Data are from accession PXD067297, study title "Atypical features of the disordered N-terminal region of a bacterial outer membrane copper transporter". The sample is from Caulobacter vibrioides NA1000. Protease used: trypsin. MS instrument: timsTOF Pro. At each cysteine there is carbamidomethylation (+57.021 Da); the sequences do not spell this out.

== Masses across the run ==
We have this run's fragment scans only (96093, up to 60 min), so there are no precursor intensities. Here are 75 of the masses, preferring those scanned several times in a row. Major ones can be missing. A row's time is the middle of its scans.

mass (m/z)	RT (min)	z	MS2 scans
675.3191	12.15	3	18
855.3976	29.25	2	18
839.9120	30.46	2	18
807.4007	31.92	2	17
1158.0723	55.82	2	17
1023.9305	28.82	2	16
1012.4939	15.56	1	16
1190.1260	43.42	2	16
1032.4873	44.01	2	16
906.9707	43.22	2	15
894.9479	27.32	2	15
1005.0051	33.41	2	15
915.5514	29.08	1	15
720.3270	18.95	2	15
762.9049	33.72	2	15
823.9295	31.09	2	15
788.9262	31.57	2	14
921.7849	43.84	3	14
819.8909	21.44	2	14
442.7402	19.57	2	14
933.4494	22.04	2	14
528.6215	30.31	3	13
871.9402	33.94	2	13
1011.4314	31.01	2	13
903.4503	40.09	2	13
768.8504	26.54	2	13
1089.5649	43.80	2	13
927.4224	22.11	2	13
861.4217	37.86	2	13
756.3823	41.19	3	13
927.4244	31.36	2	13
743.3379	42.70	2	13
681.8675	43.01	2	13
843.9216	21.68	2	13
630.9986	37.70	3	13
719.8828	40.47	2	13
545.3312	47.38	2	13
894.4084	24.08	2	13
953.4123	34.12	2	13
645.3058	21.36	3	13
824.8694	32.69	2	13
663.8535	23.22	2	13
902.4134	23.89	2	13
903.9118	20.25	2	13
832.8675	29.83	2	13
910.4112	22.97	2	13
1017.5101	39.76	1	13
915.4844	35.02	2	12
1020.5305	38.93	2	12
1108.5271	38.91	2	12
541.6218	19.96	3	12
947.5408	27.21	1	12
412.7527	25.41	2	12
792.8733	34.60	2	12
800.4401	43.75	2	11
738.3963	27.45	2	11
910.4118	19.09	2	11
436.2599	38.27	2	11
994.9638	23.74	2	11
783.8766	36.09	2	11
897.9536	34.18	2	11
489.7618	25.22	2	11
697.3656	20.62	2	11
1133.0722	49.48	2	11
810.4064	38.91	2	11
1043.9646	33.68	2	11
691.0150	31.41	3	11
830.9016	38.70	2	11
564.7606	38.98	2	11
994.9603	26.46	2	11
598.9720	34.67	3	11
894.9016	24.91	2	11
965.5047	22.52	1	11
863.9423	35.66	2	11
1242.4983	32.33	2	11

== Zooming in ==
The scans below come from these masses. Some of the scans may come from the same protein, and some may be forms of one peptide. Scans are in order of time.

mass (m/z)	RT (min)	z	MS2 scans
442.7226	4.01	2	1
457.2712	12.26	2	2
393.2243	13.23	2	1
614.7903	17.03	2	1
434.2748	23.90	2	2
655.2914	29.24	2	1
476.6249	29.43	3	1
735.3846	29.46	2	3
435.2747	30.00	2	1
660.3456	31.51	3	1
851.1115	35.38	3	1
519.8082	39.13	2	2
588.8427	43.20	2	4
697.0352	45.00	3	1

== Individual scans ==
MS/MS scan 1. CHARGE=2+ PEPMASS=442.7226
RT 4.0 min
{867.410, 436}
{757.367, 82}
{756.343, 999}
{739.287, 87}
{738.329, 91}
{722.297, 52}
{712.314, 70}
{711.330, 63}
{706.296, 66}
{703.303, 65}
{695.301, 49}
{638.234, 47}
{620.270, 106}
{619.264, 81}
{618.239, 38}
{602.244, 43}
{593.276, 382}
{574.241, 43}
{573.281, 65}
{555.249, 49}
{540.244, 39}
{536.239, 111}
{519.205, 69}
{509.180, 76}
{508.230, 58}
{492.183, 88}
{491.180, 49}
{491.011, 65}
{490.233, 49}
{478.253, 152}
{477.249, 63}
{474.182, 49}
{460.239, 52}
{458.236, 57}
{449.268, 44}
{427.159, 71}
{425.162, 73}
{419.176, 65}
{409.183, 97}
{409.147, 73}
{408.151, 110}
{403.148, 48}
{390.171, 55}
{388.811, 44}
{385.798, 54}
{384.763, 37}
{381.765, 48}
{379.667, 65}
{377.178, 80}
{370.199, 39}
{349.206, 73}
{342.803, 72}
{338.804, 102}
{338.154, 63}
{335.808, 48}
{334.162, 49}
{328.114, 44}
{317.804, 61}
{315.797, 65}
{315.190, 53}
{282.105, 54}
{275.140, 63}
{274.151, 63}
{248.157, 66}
Possible sequences:
1) KYDETTK: 99%
From: Membrane protein insertase YidC (yidC, B8H1E8)
Annotated peaks: y2 = 248.16 | b2-H2O = 274.15 | b2-NH3 = 275.14 | y3 = 349.21 | b3-NH3 = 390.17 | y4-H2O = 460.24 | y4 = 478.25 | b4-NH3 = 519.21 | b4 = 536.24 | y5 = 593.28 | b5-H2O = 619.26 | b6 = 738.33 | y6 = 756.34

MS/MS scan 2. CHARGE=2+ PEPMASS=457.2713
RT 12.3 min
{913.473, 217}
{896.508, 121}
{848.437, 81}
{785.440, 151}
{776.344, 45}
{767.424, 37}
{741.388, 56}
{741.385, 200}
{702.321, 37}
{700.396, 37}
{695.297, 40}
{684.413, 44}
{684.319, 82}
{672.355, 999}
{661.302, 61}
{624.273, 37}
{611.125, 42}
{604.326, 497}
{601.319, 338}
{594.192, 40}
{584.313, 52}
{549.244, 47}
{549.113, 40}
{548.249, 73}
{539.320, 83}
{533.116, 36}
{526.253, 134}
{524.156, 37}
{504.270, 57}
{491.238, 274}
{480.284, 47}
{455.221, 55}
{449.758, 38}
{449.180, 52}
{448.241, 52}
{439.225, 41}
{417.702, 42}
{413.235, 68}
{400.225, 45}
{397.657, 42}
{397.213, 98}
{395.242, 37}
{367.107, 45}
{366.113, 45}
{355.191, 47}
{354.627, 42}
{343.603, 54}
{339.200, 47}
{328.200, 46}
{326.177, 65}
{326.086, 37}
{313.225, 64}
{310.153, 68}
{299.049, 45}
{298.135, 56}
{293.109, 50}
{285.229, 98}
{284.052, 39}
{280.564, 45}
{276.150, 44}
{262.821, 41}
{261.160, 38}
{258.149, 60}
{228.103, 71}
Possible sequences:
1) KIAPEVEK: 99%
From: Membrane protein insertase YidC (yidC, B8H1E8)
Annotated peaks: y2-H2O = 258.15 | b5-H2O++ = 261.16 | a3 = 285.23 | b3 = 313.23 | y4 = 504.27 | b5 = 539.32 | y5 = 601.32 | y6 = 672.36 | b7 = 767.42 | y7 = 785.44

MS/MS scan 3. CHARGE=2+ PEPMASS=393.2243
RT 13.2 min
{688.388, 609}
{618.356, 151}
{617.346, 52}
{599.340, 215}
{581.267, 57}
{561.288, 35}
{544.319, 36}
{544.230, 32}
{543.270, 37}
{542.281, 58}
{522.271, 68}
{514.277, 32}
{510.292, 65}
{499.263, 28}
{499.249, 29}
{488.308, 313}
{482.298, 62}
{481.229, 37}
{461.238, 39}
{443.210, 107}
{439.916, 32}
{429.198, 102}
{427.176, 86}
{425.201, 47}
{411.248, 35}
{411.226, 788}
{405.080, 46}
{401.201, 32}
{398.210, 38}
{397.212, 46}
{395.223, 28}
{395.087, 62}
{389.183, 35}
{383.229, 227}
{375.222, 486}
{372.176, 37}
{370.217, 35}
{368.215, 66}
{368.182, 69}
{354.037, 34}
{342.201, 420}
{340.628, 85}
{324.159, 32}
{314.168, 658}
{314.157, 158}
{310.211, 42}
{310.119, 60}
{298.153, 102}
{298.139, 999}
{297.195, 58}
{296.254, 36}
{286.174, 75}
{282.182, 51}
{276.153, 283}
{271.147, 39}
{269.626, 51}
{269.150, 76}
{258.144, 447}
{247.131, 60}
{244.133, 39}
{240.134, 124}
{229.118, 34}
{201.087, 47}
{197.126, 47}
Possible sequences:
1) PAEIVEK: 75%
Annotated peaks: internal AE = 201.09 | internal VE = 229.12 | y2-H2O = 258.14 | y2 = 276.15 | b3 = 298.14 | internal AEI = 314.17 | internal EIV = 342.20 | y3 = 375.22 | a4 = 383.23 | b4 = 411.23 | a5 = 482.30 | y4 = 488.31 | b5 = 510.29 | y5-H2O = 599.34 | y5 = 617.35 | y6 = 688.39

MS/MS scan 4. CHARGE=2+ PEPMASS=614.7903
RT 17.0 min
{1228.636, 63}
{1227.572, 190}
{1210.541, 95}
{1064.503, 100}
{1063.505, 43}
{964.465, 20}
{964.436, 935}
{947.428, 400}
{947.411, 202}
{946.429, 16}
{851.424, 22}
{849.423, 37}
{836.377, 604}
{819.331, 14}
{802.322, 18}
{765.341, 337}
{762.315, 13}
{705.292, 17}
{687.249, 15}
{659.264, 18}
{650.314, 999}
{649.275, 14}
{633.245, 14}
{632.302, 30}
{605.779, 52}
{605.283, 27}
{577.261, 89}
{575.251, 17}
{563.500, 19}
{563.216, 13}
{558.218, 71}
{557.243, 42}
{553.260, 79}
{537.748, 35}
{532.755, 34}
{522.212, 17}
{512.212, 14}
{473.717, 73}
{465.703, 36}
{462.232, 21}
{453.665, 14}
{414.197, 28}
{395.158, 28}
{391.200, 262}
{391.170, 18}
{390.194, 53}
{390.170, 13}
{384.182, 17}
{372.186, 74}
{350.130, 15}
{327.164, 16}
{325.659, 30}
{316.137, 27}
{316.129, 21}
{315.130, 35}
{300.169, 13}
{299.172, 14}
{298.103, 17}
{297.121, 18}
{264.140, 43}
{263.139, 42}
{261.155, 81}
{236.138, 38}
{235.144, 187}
Possible sequences: not identified
Several fragments fit a peptide of similar m/z: YVQADPYEGGK/2 at m/z 613.79, with y3 = 261.16 | b2 = 263.14 | b3 = 391.20 | b4 = 462.23 | y5 = 553.26 | b5 = 577.26 | y6 = 650.31 | y7 = 765.34 | y8 = 836.38 | y9 = 964.44 | y10 = 1063.51

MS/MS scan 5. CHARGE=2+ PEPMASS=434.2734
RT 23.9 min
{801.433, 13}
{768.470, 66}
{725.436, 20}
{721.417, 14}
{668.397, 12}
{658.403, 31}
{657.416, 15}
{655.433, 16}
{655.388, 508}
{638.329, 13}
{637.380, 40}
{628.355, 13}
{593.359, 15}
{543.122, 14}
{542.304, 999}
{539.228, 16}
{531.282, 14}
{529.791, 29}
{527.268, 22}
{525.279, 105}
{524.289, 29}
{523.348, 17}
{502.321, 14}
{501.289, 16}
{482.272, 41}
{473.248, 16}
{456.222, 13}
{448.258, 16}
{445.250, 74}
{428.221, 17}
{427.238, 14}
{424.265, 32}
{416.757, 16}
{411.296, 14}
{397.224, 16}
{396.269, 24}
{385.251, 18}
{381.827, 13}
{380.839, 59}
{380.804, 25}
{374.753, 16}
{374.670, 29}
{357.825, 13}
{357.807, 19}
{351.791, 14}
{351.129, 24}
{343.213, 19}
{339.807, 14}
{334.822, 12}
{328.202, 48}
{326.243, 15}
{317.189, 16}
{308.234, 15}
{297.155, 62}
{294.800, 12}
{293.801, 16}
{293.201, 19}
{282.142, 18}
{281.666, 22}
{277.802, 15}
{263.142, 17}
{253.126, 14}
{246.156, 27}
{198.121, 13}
Possible sequences:
1) VILPQAAR: 99%
From: Cystine transport system permease protein (CCNA_01507, A0A0H3C842)
Annotated peaks: y2 = 246.16 | y5-NH3++ = 263.14 | internal PQA = 297.16 | b3-H2O = 308.23 | y3 = 317.19 | b3 = 326.24 | y4-H2O = 427.24 | y4-NH3 = 428.22 | y4 = 445.25 | y5-NH3 = 525.28 | y5 = 542.30 | y6 = 655.39 | y7 = 768.47

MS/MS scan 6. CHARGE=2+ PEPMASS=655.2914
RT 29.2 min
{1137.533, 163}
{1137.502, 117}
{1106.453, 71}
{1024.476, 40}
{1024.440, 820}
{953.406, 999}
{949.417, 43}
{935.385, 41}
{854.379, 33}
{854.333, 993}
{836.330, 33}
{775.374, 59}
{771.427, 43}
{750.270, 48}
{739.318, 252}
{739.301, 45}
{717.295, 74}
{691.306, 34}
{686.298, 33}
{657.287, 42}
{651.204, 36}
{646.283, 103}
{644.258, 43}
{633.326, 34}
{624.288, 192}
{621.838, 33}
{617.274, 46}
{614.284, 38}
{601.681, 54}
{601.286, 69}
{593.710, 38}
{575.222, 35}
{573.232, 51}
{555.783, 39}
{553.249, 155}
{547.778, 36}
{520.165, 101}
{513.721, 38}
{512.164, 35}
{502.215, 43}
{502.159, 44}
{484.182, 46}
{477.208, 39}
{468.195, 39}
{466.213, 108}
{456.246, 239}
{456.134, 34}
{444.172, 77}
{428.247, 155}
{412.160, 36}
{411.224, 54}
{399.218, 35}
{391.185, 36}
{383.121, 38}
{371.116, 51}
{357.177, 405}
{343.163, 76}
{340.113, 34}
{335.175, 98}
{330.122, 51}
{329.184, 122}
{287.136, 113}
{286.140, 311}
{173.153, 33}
Possible sequences:
1) GDIAVDDASMMKG: 99%
From: NADH-quinone oxidoreductase subunit K (nuoK, B8GWU1)
Annotated peaks: b3 = 286.14 | a4 = 329.18 | y3 = 335.18 | b4 = 357.18 | internal MMK = 391.19 | a5 = 428.25 | b5 = 456.25 | y4 = 466.21 | y9++ = 477.21 | y5 = 553.25 | y6 = 624.29 | prec-H2O++ = 646.28 | b7 = 686.30 | y7 = 739.32 | y8-H2O = 836.33 | y8 = 854.33 | y9-H2O = 935.39 | y9 = 953.41 | y10 = 1024.44 | b11 = 1106.45 | y11 = 1137.53

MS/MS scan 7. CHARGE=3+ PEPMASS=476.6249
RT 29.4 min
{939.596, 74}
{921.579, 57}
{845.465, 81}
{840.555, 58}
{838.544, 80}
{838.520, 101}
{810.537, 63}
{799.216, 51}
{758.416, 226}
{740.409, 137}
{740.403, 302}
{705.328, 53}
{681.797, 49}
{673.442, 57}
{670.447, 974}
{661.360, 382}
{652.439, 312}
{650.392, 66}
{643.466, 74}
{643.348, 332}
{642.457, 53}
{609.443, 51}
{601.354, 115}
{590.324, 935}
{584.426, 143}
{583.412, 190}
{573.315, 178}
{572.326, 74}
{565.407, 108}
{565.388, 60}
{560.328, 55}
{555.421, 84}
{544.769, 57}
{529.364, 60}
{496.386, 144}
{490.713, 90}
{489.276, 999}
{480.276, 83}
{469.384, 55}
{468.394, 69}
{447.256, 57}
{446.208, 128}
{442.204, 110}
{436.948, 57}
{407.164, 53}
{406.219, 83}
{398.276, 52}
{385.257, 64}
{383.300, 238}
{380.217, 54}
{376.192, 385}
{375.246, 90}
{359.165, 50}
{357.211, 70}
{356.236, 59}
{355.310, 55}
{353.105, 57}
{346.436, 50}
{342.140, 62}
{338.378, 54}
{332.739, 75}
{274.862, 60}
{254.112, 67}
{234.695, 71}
Possible sequences: no confident match

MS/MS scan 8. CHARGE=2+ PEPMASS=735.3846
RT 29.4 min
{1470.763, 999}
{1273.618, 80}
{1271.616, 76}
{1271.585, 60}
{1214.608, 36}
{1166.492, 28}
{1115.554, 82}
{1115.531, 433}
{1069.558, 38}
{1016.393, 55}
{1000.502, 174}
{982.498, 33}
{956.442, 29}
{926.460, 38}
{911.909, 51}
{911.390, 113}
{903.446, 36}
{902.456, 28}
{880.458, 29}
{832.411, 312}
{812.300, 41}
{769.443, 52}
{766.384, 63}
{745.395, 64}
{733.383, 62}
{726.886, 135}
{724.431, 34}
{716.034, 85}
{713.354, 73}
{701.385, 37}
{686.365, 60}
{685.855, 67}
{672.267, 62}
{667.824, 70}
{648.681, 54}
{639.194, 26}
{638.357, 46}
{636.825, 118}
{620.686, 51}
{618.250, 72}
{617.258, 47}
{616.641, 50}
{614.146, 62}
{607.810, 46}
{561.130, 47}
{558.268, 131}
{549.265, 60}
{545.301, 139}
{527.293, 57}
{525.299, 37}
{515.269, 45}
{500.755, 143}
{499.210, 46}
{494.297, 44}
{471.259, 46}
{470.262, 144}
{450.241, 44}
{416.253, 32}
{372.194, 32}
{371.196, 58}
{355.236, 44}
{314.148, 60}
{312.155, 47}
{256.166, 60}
Possible sequences:
1) VVGVDPASAEEGAIR: 99%
From: Pilus assembly protein CpaD (cpaD, A0A0H3CB87)
Annotated peaks: b3 = 256.17 | internal VDP = 312.16 | b4 = 355.24 | y4 = 416.25 | b5 = 470.26 | y10++ = 500.76 | y5-H2O = 527.29 | y5 = 545.30 | y11-H2O++ = 549.27 | y11++ = 558.27 | y12++ = 607.81 | b7 = 638.36 | y14++ = 685.86 | y7 = 745.40 | y8 = 832.41 | y9 = 903.45 | y10-H2O = 982.50 | y10 = 1000.50 | y11 = 1115.53 | y12 = 1214.61 | y13 = 1271.62

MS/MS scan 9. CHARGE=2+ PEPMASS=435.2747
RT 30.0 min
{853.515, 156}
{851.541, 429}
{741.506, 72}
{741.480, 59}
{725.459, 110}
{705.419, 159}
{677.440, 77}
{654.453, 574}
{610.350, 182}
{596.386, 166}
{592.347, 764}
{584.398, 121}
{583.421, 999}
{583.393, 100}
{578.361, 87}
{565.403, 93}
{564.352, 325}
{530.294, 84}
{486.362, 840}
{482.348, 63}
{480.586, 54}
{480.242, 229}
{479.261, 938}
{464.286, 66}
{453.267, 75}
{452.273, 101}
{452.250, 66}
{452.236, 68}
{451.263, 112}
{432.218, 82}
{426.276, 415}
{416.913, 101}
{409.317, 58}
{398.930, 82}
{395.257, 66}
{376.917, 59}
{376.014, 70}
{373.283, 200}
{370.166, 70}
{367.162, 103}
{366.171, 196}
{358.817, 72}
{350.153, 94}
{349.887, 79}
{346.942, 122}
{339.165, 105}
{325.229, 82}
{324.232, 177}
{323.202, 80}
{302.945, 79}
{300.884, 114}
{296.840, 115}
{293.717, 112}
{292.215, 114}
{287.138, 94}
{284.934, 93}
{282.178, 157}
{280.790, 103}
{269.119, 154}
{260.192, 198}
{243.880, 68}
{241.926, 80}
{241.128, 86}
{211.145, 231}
Possible sequences:
1) QSAPLLLK: 99%
From: Cystine transport system permease protein (CCNA_01507, A0A0H3C842)
Annotated peaks: internal PL = 211.15 | y2 = 260.19 | b3-H2O = 269.12 | internal APL = 282.18 | b3 = 287.14 | y5++ = 292.22 | b4-H2O = 366.17 | b4-NH3 = 367.16 | y3 = 373.28 | prec-H2O++ = 426.28 | b5-H2O = 479.26 | b5-NH3 = 480.24 | y4 = 486.36 | y5 = 583.42 | b6-H2O = 592.35 | b6 = 610.35 | y6 = 654.45 | b7-H2O = 705.42 | y7 = 741.48

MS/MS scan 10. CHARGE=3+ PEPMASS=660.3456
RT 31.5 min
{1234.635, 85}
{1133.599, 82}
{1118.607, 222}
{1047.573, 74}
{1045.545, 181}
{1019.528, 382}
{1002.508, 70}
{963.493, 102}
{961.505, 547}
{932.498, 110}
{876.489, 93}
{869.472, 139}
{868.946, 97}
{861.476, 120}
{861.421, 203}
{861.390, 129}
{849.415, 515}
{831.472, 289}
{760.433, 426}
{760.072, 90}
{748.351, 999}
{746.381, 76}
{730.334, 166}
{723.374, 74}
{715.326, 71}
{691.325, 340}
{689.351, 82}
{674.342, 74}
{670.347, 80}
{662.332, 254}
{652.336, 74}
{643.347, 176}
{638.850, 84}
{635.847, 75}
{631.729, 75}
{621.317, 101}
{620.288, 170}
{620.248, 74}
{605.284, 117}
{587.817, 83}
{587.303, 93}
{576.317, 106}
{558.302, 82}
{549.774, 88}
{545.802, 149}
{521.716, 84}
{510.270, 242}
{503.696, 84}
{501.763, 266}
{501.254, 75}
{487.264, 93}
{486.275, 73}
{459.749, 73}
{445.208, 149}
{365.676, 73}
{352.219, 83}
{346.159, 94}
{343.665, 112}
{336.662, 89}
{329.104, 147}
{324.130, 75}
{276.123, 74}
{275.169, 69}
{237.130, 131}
Possible sequences:
1) NQIVHEGAIGVLGATDEQK: 90%
From: Membrane protein insertase YidC (yidC, B8H1E8)
Annotated peaks: y2 = 275.17 | internal HEG = 324.13 | y7-H2O++ = 365.68 | b10-H2O++ = 501.25 | b10-NH3++ = 501.76 | b10++ = 510.27 | y5 = 620.29 | y13-NH3++ = 621.32 | b13-H2O++ = 635.85 | y6 = 691.33 | y7-H2O = 730.33 | y7 = 748.35 | b8 = 849.42 | y8 = 861.42 | y17++ = 868.95 | b10-NH3 = 1002.51 | b10 = 1019.53 | b11 = 1118.61

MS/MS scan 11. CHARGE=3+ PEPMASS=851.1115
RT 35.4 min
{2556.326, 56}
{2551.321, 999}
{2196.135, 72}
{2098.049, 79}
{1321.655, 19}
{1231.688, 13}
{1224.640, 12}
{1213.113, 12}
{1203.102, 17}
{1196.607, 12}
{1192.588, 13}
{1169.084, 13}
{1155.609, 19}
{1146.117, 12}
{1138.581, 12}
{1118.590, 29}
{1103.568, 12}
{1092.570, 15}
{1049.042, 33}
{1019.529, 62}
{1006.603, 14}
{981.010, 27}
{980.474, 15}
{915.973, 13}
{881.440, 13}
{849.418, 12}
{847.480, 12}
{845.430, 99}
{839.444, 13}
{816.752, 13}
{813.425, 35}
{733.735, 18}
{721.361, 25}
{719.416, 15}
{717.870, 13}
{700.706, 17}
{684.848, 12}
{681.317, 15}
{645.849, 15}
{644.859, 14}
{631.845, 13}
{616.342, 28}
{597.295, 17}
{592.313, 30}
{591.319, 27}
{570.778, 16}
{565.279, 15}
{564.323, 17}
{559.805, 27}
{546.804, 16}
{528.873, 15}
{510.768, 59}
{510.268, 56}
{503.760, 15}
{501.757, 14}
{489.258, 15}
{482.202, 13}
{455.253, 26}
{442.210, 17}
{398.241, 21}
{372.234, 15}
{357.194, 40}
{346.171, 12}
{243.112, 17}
Compared with scan 10, this peptide measures about 572.30 Da heavier. The peaks in common include scan 10's b8, b10, b10++ and b11. Moved by the same mass: scan 10's y2 to 847.48 (y7 here), y5 to 1192.59 (y10 here).
Possible sequences:
1) NQIVHEGAIGVLGATDEQKLEMAK: 99%
From: Membrane protein insertase YidC (yidC, B8H1E8)
Annotated peaks: b2 = 243.11 | b4 = 455.25 | b10-NH3++ = 501.76 | b10++ = 510.27 | b10++ 13C = 510.77 | b11++ = 559.81 | a5 = 564.32 | y5 = 591.32 | b5 = 592.31 | b12++ = 616.34 | b13++ = 644.86 | y6 = 719.42 | b6 = 721.36 | prec-NH3+++ = 845.43 | y7 = 847.48 | b8 = 849.42 | y18++ = 915.97 | b19++ = 981.01 | b10 = 1019.53 | y20++ = 1049.04 | b11 = 1118.59 | y22-H2O++ = 1146.12 | y10 = 1192.59 | b23++ = 1203.10 | b12 = 1231.69 | y21 = 2196.14 | prec = 2551.32

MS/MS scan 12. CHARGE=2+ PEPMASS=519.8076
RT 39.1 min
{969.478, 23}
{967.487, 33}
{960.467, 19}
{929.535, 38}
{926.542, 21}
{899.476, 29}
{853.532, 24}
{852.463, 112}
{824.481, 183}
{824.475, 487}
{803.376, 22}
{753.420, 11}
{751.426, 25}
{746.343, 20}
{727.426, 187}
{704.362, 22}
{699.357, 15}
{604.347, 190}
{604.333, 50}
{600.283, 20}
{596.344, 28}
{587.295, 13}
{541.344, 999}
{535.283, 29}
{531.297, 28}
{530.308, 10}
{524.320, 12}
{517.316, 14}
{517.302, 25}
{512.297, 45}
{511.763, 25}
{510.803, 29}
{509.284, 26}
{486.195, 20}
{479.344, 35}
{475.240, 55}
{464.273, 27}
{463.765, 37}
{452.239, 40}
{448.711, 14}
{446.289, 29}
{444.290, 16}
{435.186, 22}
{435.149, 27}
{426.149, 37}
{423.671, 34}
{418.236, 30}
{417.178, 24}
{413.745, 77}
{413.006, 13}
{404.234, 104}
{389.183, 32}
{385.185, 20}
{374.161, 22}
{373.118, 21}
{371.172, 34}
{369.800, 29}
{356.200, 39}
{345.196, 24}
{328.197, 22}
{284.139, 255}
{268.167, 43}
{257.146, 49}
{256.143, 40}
Possible sequences:
1) LTPWPVAVR: 99%
From: Rieske (2Fe-2S) domain protein (CCNA_00066, A0A0H3C2M9)
Annotated peaks: internal PW-CO = 256.14 | internal PVA = 268.17 | internal PW = 284.14 | y3-NH3 = 328.20 | internal TPW = 385.19 | y7-NH3++ = 404.23 | y4 = 444.29 | prec-H2O++ = 510.80 | y5-NH3 = 524.32 | y5 = 541.34 | y6 = 727.43 | y7 = 824.48

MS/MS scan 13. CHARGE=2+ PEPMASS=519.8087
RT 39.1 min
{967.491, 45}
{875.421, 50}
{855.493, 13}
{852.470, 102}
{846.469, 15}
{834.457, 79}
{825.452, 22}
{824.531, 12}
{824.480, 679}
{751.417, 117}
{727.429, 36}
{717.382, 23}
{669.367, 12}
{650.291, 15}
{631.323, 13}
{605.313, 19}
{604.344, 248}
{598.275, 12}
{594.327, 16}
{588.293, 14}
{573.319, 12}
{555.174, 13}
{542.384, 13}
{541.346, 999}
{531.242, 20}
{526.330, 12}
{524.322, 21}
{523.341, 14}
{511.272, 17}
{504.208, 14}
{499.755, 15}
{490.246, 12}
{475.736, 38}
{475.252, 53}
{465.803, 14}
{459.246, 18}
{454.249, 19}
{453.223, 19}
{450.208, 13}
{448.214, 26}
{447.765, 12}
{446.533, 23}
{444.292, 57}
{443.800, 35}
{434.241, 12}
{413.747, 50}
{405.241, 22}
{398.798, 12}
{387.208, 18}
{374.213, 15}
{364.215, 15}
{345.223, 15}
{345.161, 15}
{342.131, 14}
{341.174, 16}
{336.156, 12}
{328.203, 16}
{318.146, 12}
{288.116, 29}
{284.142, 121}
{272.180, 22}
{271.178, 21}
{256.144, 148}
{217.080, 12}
Same precursor as scan 12 and at about the same time. Recurring here: scan 12's y4, y5, y6 and y7.
Possible sequences:
1) LTPWPVAVR: 99%
From: Rieske (2Fe-2S) domain protein (CCNA_00066, A0A0H3C2M9)
Annotated peaks: internal PW-CO = 256.14 | y5++ = 271.18 | internal PW = 284.14 | y3-NH3 = 328.20 | y3 = 345.22 | y6++ = 364.22 | y4 = 444.29 | internal WPVA = 454.25 | y5-NH3 = 524.32 | y5 = 541.35 | y6 = 727.43 | y7 = 824.48

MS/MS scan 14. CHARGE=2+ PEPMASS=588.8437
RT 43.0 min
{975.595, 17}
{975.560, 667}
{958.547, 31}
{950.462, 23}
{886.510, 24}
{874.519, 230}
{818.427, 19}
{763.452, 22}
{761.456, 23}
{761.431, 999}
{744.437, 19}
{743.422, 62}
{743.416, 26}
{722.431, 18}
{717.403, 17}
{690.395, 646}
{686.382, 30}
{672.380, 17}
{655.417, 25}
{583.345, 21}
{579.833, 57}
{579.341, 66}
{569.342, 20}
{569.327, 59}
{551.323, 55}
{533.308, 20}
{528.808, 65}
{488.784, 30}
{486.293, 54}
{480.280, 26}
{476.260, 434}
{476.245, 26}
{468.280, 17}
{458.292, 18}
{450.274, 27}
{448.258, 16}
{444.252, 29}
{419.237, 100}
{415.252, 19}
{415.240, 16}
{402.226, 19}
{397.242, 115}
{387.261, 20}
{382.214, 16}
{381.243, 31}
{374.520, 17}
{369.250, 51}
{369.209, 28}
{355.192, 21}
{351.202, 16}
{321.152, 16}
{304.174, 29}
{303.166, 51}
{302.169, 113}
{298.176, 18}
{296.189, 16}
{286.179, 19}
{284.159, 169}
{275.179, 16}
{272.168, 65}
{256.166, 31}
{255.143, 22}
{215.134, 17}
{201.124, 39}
Possible sequences: unidentified
Several fragments fit a peptide of similar m/z: TVTIATLGFPR/2 at m/z 588.34, with b2 = 201.12 | b3 = 302.17 | b4 = 415.25 | y3 = 419.24 | y4 = 476.26 | b5 = 486.29 | y6 = 690.40 | y7 = 761.43 | y8 = 874.52 | y9 = 975.56

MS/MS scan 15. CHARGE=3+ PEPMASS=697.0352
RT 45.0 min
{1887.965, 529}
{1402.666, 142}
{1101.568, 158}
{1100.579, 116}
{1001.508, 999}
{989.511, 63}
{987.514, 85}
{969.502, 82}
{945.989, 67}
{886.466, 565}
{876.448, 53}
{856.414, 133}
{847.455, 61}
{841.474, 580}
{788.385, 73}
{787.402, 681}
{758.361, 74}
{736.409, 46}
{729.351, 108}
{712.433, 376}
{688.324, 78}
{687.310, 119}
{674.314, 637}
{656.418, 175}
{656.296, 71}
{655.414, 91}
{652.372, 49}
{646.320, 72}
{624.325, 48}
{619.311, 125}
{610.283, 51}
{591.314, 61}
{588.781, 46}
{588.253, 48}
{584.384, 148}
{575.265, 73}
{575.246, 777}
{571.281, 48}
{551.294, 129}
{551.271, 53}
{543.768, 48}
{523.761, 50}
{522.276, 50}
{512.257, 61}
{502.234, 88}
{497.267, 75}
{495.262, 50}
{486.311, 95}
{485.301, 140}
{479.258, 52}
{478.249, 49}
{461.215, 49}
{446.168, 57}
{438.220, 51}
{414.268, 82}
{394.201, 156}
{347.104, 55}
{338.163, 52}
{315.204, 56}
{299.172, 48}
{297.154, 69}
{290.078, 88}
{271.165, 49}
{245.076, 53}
Possible sequences: no peptide assigned
Several fragments fit a peptide of similar m/z: TVPAGAYDVIVCEGAVAVAPK/3 at m/z 696.37, with y3 = 315.20 | y7 = 655.41 | y8 = 712.43 | y9 = 841.47 | b10 = 987.51 | y10 = 1001.51 | y11 = 1100.58

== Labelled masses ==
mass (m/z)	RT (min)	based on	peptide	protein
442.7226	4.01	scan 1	KYDETTK	yidC
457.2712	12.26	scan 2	KIAPEVEK	yidC
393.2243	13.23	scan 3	PAEIVEK (uncertain)	-
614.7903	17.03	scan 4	unassigned	-
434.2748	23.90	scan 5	VILPQAAR	Cystine transport system permease protein (A0A0H3C842)
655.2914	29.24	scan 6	GDIAVDDASMMKG	nuoK
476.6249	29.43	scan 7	unassigned	-
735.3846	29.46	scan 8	VVGVDPASAEEGAIR	cpaD
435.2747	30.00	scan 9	QSAPLLLK	Cystine transport system permease protein (A0A0H3C842)
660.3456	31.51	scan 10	NQIVHEGAIGVLGATDEQK	yidC
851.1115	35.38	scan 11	NQIVHEGAIGVLGATDEQKLEMAK	yidC
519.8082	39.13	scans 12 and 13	LTPWPVAVR	Rieske (2Fe-2S) domain protein (A0A0H3C2M9)
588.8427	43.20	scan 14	unassigned	-
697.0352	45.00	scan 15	unassigned	-

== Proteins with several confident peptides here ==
- Scans 1, 2, 10 and 11: 4 peptides of Membrane protein insertase YidC (yidC, B8H1E8). These scans cover residues 104-110, 221-244 and 419-426 of its 615 residues.
- Scans 5 and 9: 2 peptides of Cystine transport system permease protein (CCNA_01507, A0A0H3C842). These scans cover residues 10-17 and 136-143 of its 219 residues.